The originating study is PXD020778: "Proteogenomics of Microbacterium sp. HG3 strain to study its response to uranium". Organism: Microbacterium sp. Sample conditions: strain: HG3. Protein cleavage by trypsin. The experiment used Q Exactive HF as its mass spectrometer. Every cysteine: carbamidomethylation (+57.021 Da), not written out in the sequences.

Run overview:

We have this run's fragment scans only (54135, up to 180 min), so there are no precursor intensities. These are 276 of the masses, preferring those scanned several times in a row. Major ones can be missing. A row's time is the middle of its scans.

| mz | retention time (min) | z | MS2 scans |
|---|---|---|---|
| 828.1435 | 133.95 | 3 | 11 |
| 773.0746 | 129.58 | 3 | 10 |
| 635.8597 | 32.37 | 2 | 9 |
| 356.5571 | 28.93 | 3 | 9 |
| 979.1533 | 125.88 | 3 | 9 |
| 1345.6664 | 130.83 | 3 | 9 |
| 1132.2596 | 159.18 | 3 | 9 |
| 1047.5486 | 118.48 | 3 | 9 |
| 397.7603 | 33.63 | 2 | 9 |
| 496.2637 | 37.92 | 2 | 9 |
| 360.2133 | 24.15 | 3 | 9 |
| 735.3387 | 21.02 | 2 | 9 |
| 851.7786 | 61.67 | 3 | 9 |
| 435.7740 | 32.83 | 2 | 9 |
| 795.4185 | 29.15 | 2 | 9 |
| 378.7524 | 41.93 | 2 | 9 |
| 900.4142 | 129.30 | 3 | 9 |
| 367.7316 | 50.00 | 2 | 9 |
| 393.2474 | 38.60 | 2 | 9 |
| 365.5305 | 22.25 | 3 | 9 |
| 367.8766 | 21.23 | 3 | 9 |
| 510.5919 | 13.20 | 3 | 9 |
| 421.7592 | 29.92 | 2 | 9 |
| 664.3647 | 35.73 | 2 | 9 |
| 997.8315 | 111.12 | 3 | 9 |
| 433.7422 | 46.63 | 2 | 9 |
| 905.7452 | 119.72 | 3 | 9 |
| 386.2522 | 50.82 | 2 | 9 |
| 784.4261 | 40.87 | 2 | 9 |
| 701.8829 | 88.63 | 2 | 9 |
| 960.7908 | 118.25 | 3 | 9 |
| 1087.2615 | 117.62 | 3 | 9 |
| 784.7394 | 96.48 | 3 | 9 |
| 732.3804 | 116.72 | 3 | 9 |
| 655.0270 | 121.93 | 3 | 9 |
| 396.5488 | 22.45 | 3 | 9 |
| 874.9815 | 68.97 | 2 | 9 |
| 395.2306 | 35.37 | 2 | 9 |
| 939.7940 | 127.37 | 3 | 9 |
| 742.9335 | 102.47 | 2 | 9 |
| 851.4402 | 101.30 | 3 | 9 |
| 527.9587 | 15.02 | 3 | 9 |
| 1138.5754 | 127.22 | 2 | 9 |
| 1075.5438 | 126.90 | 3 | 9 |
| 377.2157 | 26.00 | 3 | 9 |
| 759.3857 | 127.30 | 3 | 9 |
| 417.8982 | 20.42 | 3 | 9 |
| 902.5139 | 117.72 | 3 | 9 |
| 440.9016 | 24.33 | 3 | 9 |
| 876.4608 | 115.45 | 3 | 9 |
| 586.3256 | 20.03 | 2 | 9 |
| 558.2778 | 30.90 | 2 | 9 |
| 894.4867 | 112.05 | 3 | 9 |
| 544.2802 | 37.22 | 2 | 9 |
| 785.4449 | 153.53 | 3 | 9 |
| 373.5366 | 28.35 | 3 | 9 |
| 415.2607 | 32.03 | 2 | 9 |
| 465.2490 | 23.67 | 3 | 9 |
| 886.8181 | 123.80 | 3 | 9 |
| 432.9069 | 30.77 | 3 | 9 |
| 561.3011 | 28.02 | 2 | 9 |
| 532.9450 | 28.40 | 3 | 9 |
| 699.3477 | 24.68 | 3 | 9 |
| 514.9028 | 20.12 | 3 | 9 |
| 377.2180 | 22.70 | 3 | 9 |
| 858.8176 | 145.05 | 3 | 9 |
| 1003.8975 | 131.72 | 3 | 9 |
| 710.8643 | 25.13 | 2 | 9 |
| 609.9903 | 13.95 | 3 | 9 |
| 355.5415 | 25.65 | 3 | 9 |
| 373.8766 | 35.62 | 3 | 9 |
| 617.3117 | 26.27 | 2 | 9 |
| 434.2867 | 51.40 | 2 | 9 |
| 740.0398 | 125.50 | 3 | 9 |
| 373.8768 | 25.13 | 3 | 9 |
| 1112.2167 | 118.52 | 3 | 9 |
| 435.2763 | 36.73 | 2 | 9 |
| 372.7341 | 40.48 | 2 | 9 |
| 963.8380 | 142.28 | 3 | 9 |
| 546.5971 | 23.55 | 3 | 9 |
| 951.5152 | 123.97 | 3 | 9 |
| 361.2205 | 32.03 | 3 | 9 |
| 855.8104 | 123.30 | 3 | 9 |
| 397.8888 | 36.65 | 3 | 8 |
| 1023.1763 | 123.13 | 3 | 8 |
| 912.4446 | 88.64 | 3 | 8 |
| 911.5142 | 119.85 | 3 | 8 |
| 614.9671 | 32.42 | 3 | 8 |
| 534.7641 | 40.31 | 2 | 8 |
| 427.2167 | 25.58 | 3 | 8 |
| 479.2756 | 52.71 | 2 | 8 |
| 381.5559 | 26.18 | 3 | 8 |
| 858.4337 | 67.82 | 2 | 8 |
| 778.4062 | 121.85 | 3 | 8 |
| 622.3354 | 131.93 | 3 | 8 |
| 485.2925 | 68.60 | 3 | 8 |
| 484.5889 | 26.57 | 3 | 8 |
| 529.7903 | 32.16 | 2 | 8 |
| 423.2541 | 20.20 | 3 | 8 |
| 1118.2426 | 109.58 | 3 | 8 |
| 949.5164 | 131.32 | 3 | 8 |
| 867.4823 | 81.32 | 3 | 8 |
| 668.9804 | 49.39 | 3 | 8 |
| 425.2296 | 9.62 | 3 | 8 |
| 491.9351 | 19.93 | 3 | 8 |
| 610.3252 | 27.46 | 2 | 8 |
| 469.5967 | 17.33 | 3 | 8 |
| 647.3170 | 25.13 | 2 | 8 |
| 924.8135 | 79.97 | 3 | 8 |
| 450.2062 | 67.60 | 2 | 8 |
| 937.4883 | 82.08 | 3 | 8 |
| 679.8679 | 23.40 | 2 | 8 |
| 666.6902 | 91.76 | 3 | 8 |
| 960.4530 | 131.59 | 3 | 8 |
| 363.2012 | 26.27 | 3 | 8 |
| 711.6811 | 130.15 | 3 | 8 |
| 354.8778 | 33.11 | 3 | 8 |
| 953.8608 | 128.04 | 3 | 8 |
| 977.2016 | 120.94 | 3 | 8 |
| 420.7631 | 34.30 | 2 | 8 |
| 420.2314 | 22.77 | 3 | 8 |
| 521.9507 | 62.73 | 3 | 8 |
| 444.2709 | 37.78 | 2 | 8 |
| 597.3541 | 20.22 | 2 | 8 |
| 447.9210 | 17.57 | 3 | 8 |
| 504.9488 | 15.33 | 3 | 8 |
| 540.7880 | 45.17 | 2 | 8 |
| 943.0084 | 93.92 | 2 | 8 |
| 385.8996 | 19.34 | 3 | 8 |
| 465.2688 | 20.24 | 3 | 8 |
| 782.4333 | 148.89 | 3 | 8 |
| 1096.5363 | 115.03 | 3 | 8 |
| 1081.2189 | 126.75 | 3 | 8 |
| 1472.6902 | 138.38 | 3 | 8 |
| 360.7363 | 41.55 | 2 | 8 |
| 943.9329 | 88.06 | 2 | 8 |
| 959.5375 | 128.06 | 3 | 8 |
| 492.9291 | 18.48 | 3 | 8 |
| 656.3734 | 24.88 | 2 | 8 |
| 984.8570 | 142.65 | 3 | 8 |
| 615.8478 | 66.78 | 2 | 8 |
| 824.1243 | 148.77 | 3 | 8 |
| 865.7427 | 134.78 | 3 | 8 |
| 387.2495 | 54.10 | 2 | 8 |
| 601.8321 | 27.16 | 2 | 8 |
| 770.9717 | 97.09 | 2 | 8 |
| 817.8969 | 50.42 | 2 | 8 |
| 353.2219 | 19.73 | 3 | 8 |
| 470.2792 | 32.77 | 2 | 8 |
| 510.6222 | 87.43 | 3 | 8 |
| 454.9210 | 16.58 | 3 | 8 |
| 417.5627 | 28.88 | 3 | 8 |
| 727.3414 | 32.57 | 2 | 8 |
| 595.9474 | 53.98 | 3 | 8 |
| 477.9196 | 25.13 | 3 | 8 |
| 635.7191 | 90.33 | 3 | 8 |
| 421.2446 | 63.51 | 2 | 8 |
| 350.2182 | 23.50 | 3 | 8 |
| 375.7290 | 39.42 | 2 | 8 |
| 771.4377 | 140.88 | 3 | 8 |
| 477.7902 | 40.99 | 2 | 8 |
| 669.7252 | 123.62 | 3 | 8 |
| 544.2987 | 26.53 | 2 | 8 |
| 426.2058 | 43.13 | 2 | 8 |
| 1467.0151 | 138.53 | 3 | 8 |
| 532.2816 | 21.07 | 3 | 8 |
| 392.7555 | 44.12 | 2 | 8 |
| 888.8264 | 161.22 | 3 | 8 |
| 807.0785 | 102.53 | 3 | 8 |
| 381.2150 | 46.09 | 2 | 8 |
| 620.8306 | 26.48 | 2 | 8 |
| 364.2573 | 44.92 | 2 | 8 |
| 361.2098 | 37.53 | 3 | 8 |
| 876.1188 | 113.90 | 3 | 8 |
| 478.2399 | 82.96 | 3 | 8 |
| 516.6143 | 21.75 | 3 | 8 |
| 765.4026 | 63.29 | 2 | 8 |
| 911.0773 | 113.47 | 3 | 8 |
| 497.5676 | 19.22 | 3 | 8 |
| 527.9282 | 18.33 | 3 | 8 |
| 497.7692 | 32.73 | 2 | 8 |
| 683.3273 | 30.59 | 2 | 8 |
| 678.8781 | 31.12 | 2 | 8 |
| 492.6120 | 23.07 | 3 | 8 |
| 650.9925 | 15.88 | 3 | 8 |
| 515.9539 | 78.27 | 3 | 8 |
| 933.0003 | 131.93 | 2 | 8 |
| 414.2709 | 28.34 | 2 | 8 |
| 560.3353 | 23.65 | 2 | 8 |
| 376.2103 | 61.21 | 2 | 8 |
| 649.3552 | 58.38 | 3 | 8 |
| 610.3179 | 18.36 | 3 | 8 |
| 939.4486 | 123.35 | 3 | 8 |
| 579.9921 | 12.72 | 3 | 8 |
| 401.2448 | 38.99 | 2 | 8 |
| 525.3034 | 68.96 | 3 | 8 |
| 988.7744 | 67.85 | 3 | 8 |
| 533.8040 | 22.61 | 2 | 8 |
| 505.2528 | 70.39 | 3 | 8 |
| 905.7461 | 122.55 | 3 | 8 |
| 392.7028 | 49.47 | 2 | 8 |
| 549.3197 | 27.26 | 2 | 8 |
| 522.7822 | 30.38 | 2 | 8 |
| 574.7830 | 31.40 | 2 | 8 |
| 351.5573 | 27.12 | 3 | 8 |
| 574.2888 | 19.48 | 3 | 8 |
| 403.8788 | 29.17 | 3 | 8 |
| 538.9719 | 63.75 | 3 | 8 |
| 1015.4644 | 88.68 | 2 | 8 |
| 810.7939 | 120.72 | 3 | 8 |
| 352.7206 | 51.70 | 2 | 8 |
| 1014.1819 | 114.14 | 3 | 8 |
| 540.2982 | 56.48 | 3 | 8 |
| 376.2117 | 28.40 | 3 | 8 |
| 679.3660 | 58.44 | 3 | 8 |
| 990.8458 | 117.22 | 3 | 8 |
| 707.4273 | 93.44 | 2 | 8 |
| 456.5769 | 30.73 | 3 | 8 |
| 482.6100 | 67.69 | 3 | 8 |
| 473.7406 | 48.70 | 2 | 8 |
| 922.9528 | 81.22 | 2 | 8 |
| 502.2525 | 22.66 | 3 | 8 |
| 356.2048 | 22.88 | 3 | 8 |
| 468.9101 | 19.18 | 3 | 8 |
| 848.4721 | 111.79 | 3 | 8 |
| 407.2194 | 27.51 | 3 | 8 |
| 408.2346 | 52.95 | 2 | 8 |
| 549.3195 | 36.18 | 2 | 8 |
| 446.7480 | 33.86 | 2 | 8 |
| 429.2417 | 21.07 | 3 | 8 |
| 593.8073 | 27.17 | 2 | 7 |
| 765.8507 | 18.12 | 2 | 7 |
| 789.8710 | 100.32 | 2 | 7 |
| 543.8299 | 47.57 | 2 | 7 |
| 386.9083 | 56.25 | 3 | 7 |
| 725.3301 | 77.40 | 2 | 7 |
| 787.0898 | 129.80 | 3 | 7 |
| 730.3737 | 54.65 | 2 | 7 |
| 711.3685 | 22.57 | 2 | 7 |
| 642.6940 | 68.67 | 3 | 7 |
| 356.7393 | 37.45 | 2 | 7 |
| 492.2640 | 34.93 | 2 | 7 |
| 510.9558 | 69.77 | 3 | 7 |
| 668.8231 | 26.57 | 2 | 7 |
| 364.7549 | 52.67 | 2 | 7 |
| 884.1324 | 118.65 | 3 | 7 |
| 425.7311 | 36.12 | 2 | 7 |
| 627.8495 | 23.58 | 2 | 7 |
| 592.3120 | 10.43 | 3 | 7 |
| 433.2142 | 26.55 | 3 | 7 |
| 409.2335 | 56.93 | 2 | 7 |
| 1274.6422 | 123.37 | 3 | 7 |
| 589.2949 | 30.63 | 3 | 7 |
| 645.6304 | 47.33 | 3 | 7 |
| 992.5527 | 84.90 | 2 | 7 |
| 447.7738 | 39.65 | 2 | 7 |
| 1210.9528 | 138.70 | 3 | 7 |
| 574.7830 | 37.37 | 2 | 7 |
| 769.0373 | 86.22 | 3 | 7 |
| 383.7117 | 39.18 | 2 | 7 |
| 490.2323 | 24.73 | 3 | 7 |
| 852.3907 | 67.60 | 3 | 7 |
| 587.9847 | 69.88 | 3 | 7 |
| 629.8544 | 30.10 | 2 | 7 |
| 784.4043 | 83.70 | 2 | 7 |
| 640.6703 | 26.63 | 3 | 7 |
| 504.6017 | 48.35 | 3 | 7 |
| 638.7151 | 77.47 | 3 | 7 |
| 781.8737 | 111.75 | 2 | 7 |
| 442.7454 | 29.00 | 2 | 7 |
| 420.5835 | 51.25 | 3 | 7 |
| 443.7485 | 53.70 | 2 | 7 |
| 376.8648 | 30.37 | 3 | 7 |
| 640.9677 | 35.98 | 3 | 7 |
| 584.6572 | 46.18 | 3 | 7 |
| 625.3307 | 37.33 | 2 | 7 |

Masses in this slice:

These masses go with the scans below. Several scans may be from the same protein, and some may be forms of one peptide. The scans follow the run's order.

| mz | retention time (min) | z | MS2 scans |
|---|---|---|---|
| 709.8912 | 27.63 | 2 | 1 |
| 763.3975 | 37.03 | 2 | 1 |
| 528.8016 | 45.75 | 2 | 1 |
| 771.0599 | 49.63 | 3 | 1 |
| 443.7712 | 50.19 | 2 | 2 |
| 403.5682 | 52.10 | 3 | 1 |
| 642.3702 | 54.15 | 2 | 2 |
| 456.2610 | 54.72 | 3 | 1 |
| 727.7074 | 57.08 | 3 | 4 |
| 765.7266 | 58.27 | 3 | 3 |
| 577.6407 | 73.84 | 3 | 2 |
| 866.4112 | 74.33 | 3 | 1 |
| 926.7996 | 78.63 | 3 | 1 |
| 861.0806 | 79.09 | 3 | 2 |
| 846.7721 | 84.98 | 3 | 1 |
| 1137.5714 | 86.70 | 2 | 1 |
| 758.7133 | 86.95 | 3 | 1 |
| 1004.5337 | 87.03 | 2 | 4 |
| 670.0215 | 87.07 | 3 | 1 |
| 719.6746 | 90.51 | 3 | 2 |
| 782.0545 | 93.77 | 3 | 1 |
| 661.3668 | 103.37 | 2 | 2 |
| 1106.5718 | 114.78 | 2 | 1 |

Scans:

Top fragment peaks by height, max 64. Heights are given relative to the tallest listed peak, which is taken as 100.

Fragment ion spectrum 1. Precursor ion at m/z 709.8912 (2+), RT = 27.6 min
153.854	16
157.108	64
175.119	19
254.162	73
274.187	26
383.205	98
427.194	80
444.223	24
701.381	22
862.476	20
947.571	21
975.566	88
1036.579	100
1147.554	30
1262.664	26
Rank 1: RPEPSPVVLPGRD [0.90]
Assigned peaks: 254.162 = b2, 383.205 = b3, 427.194 = y4-NH3, 444.223 = y4, 701.381 = prec-NH3++, 862.476 = b8, 947.571 = a9, 975.566 = b9, 1036.579 = y10, 1262.664 = y12

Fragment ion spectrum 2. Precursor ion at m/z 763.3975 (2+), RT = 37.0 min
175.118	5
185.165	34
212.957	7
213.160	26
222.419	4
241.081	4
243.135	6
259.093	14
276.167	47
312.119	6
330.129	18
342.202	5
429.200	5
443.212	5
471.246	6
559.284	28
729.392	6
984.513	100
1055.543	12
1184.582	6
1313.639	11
Rank 1: VIEEAPSAGIPADTR [0.99]
Assigned peaks: 175.118 = y1, 185.165 = a2, 213.160 = b2, 241.081 = internal EE-H2O, 243.135 = internal IE, 259.093 = internal EE, 276.167 = y2, 312.119 = internal EEA-H2O, 330.129 = internal EEA, 342.202 = b3, 443.212 = internal IEEA, 471.246 = b4, 559.284 = y5, 729.392 = y7, 984.513 = y10, 1055.543 = y11, 1184.582 = y12, 1313.639 = y13

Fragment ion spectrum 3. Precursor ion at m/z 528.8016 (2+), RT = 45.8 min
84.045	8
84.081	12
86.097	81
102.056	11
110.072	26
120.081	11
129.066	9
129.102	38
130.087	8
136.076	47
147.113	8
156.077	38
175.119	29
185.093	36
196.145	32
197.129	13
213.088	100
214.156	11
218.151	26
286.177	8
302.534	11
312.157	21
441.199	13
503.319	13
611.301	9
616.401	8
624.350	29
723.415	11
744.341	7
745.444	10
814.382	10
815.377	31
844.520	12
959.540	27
Rank 1: PDVEITAIAK [0.99]
From: Cytochrome c oxidase subunit II (coxB, A0ACD4B9L5, Microbacterium maritypicum)
Assigned peaks: 84.045 = Imm-E-H2O, 84.081 = Imm-K-NH3, 86.097 = Imm-L/I, 102.056 = Imm-E, 129.102 = y1-H2O, 130.087 = y1-NH3, 147.113 = y1, 185.093 = a2, 213.088 = b2, 218.151 = y2, 286.177 = internal ITA, 312.157 = b3, 441.199 = b4, 503.319 = y5, 616.401 = y6, 745.444 = y7, 844.520 = y8, 959.540 = y9

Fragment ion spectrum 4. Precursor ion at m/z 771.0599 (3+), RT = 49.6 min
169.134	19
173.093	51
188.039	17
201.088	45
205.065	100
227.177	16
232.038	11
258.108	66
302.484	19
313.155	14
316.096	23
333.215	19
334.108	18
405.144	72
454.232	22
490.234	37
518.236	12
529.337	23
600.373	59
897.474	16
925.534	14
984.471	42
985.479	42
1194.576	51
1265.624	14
Rank 1: AEGM(ox)LPEQDGSRVPLDAPVSVK [0.90]
Assigned peaks: 173.093 = a2, 201.088 = b2, 205.065 = internal GM(ox), 258.108 = b3, 316.096 = internal EGM(ox)-H2O, 333.215 = y3, 334.108 = internal EGM(ox), 405.144 = b4, 454.232 = b5-CH4SO, 490.234 = a5, 518.236 = b5, 529.337 = y5, 600.373 = y6, 897.474 = y17++, 925.534 = y9

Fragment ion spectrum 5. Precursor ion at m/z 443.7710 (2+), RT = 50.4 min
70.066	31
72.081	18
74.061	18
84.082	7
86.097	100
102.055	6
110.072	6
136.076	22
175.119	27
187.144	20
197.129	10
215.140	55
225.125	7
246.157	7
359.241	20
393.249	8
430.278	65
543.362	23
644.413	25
Rank 1: ELTIALAR [0.99]
From: Thymidine phosphorylase (NMQ05_06255, A0ACD4B9M8, Microbacterium maritypicum)
Assigned peaks: 74.061 = Imm-T, 86.097 = Imm-L/I, 102.055 = a1, 175.119 = y1, 215.140 = a2, 225.125 = b2-H2O, 246.157 = y2, 359.241 = y3, 430.278 = y4, 543.362 = y5, 644.413 = y6

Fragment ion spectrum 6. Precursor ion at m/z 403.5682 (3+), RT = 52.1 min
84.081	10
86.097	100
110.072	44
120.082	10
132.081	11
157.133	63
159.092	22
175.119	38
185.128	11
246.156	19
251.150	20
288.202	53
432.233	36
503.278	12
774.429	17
Rank 1: ALIHGLTAWAR [0.99]
From: TetR/AcrR family transcriptional regulator (F6W70_01155, A0AAD3ZYW7, Microbacterium maritypicum)
Assigned peaks: 86.097 = Imm-L/I, 110.072 = Imm-H, 157.133 = a2, 159.092 = Imm-W, 175.119 = y1, 185.128 = b2, 246.156 = y2, 251.150 = internal IH, 432.233 = y3, 503.278 = y4, 774.429 = y7

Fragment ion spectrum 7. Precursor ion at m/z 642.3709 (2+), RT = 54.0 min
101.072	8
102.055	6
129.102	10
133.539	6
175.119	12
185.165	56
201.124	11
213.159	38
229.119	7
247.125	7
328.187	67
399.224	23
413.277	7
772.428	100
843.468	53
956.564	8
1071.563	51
Rank 1: IVDIAPTGALSAR [0.90]
Assigned peaks: 175.119 = y1, 185.165 = a2, 201.124 = internal LS, 213.159 = b2, 229.119 = internal DI, 328.187 = b3, 399.224 = internal VDIA, 772.428 = y8, 843.468 = y9, 956.564 = y10, 1071.563 = y11

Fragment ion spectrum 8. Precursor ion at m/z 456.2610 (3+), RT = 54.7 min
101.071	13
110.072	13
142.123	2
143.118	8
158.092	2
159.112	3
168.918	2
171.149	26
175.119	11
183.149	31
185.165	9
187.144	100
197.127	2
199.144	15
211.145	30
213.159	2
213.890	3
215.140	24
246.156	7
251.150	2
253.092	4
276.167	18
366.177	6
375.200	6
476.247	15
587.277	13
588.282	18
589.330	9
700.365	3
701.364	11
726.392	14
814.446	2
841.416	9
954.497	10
Rank 1: TLVVLDHLAETR [0.99]
Assigned peaks: 110.072 = Imm-H, 158.092 = y1-NH3, 171.149 = internal VV-CO, 175.119 = y1, 185.165 = internal LV-CO, 187.144 = a2, 197.127 = b2-H2O, 199.144 = internal VV, 213.159 = internal LV, 215.140 = b2, 251.150 = internal HL, 253.092 = internal DH, 276.167 = y2, 366.177 = internal LDH, 476.247 = y4, 589.330 = y5, 726.392 = y6, 841.416 = y7, 954.497 = y8

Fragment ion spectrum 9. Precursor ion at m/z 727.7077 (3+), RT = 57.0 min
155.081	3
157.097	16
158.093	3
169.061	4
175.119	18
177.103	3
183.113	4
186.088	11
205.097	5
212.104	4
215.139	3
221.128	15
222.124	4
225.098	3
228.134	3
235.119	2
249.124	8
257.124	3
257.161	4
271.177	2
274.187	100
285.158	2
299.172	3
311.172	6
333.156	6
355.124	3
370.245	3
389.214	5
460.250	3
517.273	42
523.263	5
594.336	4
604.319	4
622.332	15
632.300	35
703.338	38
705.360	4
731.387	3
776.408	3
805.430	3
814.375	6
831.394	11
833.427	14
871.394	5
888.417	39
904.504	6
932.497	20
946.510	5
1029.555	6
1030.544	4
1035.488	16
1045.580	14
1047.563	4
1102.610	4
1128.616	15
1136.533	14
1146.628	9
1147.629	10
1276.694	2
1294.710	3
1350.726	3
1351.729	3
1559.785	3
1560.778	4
Rank 1: VGAGLSHPNVLTFGQADGADVR [0.99]
Assigned peaks: 157.097 = b2, 158.093 = y1-NH3, 175.119 = y1, 177.103 = internal FG-CO, 186.088 = internal GQ, 205.097 = internal FG, 212.104 = internal PN, 215.139 = internal LT, 221.128 = internal TF-CO, 225.098 = internal SH, 228.134 = b3, 235.119 = internal HP, 249.124 = internal TF, 257.124 = internal GQA, 257.161 = y2-NH3, 274.187 = y2, 285.158 = b4, 299.172 = internal GAGL, 311.172 = internal PNV, 333.156 = internal FGQ, 389.214 = y3, 460.250 = y4, 517.273 = y5, 594.336 = a7, 604.319 = b7-H2O, 622.332 = b7, 632.300 = y6, 703.338 = y7, 805.430 = a9, 814.375 = y8-NH3, 831.394 = y8, 833.427 = b9, 871.394 = y9-NH3, 888.417 = y9, 904.504 = a10, 932.497 = b10, 1035.488 = y10, 1045.580 = b11, 1128.616 = b12-H2O, 1136.533 = y11, 1146.628 = b12, 1147.629 = b12 isotope, 1350.726 = b14, 1351.729 = b14 isotope, 1559.785 = y15, 1560.778 = y15 isotope

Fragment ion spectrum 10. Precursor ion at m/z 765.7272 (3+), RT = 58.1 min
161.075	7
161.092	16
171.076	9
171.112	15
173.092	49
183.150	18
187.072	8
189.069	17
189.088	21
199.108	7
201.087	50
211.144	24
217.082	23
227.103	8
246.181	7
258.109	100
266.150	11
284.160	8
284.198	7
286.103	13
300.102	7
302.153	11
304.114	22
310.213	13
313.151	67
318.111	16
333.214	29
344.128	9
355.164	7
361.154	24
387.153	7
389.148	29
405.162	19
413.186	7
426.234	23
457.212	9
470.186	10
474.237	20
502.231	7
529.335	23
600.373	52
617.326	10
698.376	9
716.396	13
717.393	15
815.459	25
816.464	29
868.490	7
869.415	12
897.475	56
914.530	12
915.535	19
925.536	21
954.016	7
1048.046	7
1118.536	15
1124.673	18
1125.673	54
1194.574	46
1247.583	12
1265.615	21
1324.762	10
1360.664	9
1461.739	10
Relative to scan 4, this peptide measures about 16.00 Da lighter. The peaks in common include scan 4's b2, b3, y3, y5, y6, y9 and y17++. Moved by the same mass: scan 4's b4 to 389.148, b5 to 502.231.
Rank 1: AEGMLPEQDGSRVPLDAPVSVK [0.90]
Assigned peaks: 173.092 = a2, 201.087 = b2, 246.181 = y2, 258.109 = b3, 266.150 = internal PVS-H2O, 284.160 = internal PVS, 300.102 = internal EGM-H2O, 302.153 = internal GML, 310.213 = internal VPL, 318.111 = internal EGM, 333.214 = y3, 355.164 = internal PEQ, 361.154 = a4, 389.148 = b4, 470.186 = internal PEQD, 474.237 = a5, 502.231 = b5, 529.335 = y5, 600.373 = y6, 698.376 = y7-NH3, 897.475 = y17++, 925.536 = y9, 954.016 = y18++, 1048.046 = y20++, 1324.762 = y13
Likely also present: TSDTPLVVVENVQK (2+), giving 189.088 = b2, 304.114 = b3, 405.162 = b4, 617.326 = y5, 716.396 = y6, 815.459 = y7, 914.530 = y8, 1124.673 = y10

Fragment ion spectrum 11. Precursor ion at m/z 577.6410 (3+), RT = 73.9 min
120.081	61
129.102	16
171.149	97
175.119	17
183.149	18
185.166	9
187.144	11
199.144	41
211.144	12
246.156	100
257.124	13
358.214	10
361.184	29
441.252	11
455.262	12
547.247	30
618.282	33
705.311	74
Rank 1: VVAGQPLFTLSAADDAR [0.99]
From: Thymidine phosphorylase (NMQ05_06255, A0ACD4B9M8, Microbacterium maritypicum)
Assigned peaks: 120.081 = Imm-F, 171.149 = a2, 175.119 = y1, 183.149 = internal PL-CO, 199.144 = b2, 211.144 = internal PL, 246.156 = y2, 257.124 = internal AGQ, 358.214 = internal PLF, 361.184 = y3, 455.262 = b5, 547.247 = y5, 618.282 = y6, 705.311 = y7

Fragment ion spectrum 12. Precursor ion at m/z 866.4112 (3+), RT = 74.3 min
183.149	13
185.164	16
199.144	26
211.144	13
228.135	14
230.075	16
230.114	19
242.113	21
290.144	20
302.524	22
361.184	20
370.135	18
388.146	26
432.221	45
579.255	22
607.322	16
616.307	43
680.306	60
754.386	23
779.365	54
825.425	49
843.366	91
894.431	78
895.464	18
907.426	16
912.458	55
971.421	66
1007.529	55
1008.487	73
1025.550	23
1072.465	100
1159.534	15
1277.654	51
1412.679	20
Rank 1: VLAHADFASIGTNDLTQYTM(ox)AADR [0.99]
From: Phosphoenolpyruvate-protein phosphotransferase (ptsP, A0AAJ5VDB5, Microbacterium maritypicum)
Assigned peaks: 185.164 = a2, 230.075 = internal ND, 230.114 = internal TQ, 290.144 = y2, 361.184 = y3, 388.146 = internal GTND, 432.221 = y4, 579.255 = y5, 607.322 = b6, 616.307 = y6-CH4SO, 680.306 = y6, 754.386 = b7, 779.365 = y7-CH4SO, 825.425 = b8, 843.366 = y7, 894.431 = b9-H2O, 907.426 = y8-CH4SO, 912.458 = b9, 971.421 = y8, 1007.529 = b10-H2O, 1025.550 = b10, 1072.465 = y9, 1412.679 = b14

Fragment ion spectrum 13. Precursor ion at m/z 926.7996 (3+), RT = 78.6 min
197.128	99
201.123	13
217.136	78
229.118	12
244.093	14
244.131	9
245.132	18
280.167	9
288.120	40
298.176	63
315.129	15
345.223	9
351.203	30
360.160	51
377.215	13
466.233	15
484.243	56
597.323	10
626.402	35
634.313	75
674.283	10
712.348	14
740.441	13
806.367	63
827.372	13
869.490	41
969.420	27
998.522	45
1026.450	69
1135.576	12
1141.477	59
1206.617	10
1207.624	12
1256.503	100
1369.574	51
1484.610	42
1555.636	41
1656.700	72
Rank 1: MLDAGADKPLAFLNDAHEENPALGLR [0.90]
From: Phosphoenolpyruvate-protein phosphotransferase (ptsP, A0AAJ5VDB5, Microbacterium maritypicum)
Assigned peaks: 217.136 = a2, 244.093 = internal DAG, 245.132 = b2, 315.129 = internal DAGA, 345.223 = y3, 360.160 = b3, 626.402 = y6, 674.283 = b7, 740.441 = y7, 869.490 = y8, 998.522 = y9, 1135.576 = y10, 1206.617 = y11, 1207.624 = y11 isotope

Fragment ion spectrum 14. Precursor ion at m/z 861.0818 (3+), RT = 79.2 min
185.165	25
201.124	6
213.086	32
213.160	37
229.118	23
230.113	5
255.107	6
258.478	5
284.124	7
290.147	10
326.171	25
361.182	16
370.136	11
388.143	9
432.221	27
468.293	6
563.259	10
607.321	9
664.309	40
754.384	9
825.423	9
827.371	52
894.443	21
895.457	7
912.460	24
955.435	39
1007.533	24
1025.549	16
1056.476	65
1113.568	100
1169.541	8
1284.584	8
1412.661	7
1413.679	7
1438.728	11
Relative to scan 12, the neutral mass is about 15.99 Da lighter. Recurring here: scan 12's b7, b8, b9, b10, b14, y2, y3 and y4. Shifted by that mass: scan 12's y5 to 563.259, y6 to 664.309, y7 to 827.371, y8 to 955.435, y9 to 1056.476.
Rank 1: VLAHADFASIGTNDLTQYTMAADR [0.99]
From: Phosphoenolpyruvate-protein phosphotransferase (ptsP, A0AAJ5VDB5, Microbacterium maritypicum)
Assigned peaks: 185.165 = a2, 201.124 = internal SI, 213.160 = b2, 229.118 = internal DL, 230.113 = internal TQ, 290.147 = y2, 361.182 = y3, 388.143 = internal GTND, 432.221 = y4, 563.259 = y5, 607.321 = b6, 664.309 = y6, 754.384 = b7, 825.423 = b8, 827.371 = y7, 894.443 = b9-H2O, 912.460 = b9, 955.435 = y8, 1007.533 = b10-H2O, 1025.549 = b10, 1056.476 = y9, 1169.541 = y10, 1284.584 = y11, 1412.661 = b14

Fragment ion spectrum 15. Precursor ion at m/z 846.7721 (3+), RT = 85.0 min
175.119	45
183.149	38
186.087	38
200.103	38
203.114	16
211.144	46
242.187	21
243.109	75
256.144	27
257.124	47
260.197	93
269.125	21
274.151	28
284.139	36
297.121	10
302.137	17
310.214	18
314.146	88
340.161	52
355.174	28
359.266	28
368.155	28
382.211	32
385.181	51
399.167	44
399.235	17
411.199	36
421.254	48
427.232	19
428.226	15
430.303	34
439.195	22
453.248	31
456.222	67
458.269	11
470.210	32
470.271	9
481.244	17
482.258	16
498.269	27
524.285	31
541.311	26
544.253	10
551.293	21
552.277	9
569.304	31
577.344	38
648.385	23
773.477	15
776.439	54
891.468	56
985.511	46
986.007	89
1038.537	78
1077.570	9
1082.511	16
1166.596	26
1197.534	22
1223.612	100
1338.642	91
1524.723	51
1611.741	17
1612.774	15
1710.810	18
Rank 1: AAGGQALPIVGDVRDDDDITEAVLK [0.90]
Assigned peaks: 186.087 = internal AGG, 200.103 = b3, 242.187 = y2-H2O, 243.109 = internal GGQ, 257.124 = b4, 260.197 = y2, 302.137 = internal TEA, 310.214 = internal PIV, 314.146 = internal AGGQ, 359.266 = y3, 368.155 = b5-NH3, 385.181 = b5, 428.226 = a6, 430.303 = y4, 439.195 = b6-NH3, 456.222 = b6, 482.258 = internal PIVGD, 541.311 = a7, 551.293 = b7-H2O, 552.277 = b7-NH3, 569.304 = b7, 773.477 = y7, 985.511 = y18++, 986.007 = y18++ isotope, 1077.570 = y20++

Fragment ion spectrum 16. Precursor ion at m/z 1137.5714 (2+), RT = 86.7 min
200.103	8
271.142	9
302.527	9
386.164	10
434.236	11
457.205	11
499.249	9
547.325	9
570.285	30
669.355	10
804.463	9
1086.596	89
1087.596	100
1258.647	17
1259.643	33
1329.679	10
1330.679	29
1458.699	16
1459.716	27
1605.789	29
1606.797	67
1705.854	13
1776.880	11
Rank 1: ALDAGAAVFEAGDPNAGSILSTAR [0.90]
Assigned peaks: 200.103 = internal AGA, 271.142 = internal AGAA, 434.236 = y4, 499.249 = b6, 547.325 = y5, 570.285 = b7, 669.355 = b8, 804.463 = y8, 1086.596 = y11, 1087.596 = y11 isotope, 1258.647 = y13, 1329.679 = y14, 1458.699 = y15, 1605.789 = y16

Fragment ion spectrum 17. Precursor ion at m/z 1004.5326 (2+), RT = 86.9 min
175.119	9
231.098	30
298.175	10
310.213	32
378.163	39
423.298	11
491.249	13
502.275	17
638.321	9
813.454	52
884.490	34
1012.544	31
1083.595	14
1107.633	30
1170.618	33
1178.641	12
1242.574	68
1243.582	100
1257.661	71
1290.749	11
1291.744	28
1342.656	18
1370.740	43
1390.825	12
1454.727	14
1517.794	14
Rank 1: TEFLFLSSAQAPTIAQQR [0.99]
From: Phosphoenolpyruvate-protein phosphotransferase (ptsP, A0AAJ5VDB5, Microbacterium maritypicum)
Assigned peaks: 175.119 = y1, 231.098 = b2, 378.163 = b3, 491.249 = b4, 502.275 = y4, 638.321 = b5, 813.454 = y7, 884.490 = y8, 1012.544 = y9, 1083.595 = y10, 1170.618 = y11, 1257.661 = y12, 1370.740 = y13, 1517.794 = y14

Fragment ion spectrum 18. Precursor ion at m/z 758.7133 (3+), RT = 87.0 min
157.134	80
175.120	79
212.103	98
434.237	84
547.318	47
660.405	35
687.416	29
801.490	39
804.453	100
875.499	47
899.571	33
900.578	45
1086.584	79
The same neutral mass as scan 16, at another charge and at about the same time. Shared peaks include scan 16's y4, y5, y8 and y11.
Rank 1: ALDAGAAVFEAGDPNAGSILSTAR [0.90]
Assigned peaks: 157.134 = a2, 175.120 = y1, 212.103 = internal PN, 434.237 = y4, 547.318 = y5, 660.405 = y6, 804.453 = y8, 875.499 = y9, 1086.584 = y11

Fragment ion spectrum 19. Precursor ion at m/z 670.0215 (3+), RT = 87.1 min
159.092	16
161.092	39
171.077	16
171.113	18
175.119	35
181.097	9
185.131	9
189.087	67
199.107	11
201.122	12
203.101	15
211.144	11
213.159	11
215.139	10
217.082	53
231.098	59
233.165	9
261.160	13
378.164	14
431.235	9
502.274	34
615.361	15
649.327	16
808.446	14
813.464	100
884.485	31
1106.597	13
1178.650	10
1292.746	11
Same neutral mass as scan 17, at another charge and at about the same time. The peaks in common include that scan's b2, b3, y1, y4, y7 and y8.
Rank 1: TEFLFLSSAQAPTIAQQR [0.90]
From: Phosphoenolpyruvate-protein phosphotransferase (ptsP, A0AAJ5VDB5, Microbacterium maritypicum)
Assigned peaks: 171.113 = internal PT-CO, 175.119 = y1, 181.097 = internal PT-H2O, 199.107 = internal PT, 201.122 = internal LS, 203.101 = a2, 215.139 = internal TI, 231.098 = b2, 233.165 = internal FL-CO, 261.160 = internal FL, 378.164 = b3, 431.235 = y3, 502.274 = y4, 615.361 = y5, 813.464 = y7, 884.485 = y8

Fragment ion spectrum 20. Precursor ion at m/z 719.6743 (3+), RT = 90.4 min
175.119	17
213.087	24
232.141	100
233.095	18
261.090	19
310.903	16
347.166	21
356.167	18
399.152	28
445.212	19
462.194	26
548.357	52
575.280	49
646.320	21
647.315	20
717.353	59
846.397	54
Rank 1: EMLALAGQPDADVEAALDDGR [0.99]
From: Thymidine phosphorylase (NMQ05_06255, A0ACD4B9M8, Microbacterium maritypicum)
Assigned peaks: 175.119 = y1, 213.087 = internal PD, 232.141 = y2, 233.095 = a2, 261.090 = b2, 347.166 = y3, 356.167 = b3-H2O, 399.152 = internal PDAD, 445.212 = b4, 462.194 = y4, 575.280 = y5, 646.320 = y6, 717.353 = y7, 846.397 = y8

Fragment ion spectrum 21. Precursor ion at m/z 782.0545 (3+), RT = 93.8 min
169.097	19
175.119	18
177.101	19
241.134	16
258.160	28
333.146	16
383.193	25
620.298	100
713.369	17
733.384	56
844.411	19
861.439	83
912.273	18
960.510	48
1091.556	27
Rank 1: WVGEVAAPAVDASMVQLTSDAAR [0.90]
Assigned peaks: 169.097 = internal AP, 175.119 = y1, 258.160 = a2, 383.193 = internal PAVD, 620.298 = y6, 713.369 = b7, 733.384 = y7, 844.411 = y8-NH3, 861.439 = y8, 960.510 = y9, 1091.556 = y10

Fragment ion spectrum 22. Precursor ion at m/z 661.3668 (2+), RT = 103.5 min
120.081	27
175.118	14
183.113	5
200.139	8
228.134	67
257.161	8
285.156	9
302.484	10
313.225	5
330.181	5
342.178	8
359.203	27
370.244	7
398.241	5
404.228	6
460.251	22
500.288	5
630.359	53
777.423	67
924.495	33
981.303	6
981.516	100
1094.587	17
Rank 1: GGLLGFFGITPSR [0.99]
Assigned peaks: 120.081 = Imm-F, 175.118 = y1, 200.139 = a3, 228.134 = b3, 342.178 = y3-NH3, 359.203 = y3, 370.244 = a5, 398.241 = b5, 460.251 = y4, 630.359 = y6, 777.423 = y7, 924.495 = y8, 981.516 = y9, 1094.587 = y10

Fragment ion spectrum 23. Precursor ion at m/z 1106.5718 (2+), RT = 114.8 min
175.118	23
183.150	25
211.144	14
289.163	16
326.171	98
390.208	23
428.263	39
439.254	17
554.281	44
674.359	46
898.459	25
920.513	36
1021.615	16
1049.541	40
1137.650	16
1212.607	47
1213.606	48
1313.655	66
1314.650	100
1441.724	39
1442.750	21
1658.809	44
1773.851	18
Rank 1: unidentified

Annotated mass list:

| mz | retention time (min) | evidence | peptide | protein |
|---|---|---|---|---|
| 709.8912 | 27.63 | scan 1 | RPEPSPVVLPGRD | - |
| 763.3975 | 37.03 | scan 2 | VIEEAPSAGIPADTR | - |
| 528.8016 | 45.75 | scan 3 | PDVEITAIAK | coxB |
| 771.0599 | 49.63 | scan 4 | AEGM(ox)LPEQDGSRVPLDAPVSVK | - |
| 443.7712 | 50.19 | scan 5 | ELTIALAR | Thymidine phosphorylase (A0ACD4B9M8) |
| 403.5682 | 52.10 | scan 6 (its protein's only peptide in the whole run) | ALIHGLTAWAR | TetR/AcrR family transcriptional regulator (A0AAD3ZYW7) (rests on one peptide) |
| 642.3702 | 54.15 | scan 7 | IVDIAPTGALSAR | - |
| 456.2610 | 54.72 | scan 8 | TLVVLDHLAETR | - |
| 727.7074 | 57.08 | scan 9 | VGAGLSHPNVLTFGQADGADVR | - |
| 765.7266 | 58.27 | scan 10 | AEGMLPEQDGSRVPLDAPVSVK | - |
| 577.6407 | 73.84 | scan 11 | VVAGQPLFTLSAADDAR | Thymidine phosphorylase (A0ACD4B9M8) |
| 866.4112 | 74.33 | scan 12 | VLAHADFASIGTNDLTQYTM(ox)AADR | ptsP |
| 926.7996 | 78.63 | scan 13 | MLDAGADKPLAFLNDAHEENPALGLR | ptsP |
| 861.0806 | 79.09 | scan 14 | VLAHADFASIGTNDLTQYTMAADR | ptsP |
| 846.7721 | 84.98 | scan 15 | AAGGQALPIVGDVRDDDDITEAVLK | - |
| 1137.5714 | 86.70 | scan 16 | ALDAGAAVFEAGDPNAGSILSTAR | - |
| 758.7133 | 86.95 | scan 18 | ALDAGAAVFEAGDPNAGSILSTAR | - |
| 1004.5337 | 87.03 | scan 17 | TEFLFLSSAQAPTIAQQR | ptsP |
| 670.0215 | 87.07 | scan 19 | TEFLFLSSAQAPTIAQQR | ptsP |
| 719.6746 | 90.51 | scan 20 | EMLALAGQPDADVEAALDDGR | Thymidine phosphorylase (A0ACD4B9M8) |
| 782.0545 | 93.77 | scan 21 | WVGEVAAPAVDASMVQLTSDAAR | - |
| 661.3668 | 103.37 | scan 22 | GGLLGFFGITPSR | - |
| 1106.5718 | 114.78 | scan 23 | unknown | - |

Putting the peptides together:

- Scans 5, 11 and 20: 3 peptides of Thymidine phosphorylase (NMQ05_06255, A0ACD4B9M8, Microbacterium maritypicum). These scans cover residues 283-311 and 390-406 of its 437 residues.
- Scans 12, 13, 14, 17 and 19: 3 peptides of Phosphoenolpyruvate-protein phosphotransferase (ptsP, A0AAJ5VDB5, Microbacterium maritypicum). These scans cover residues 287-304, 323-348 and 422-445 of its 561 residues.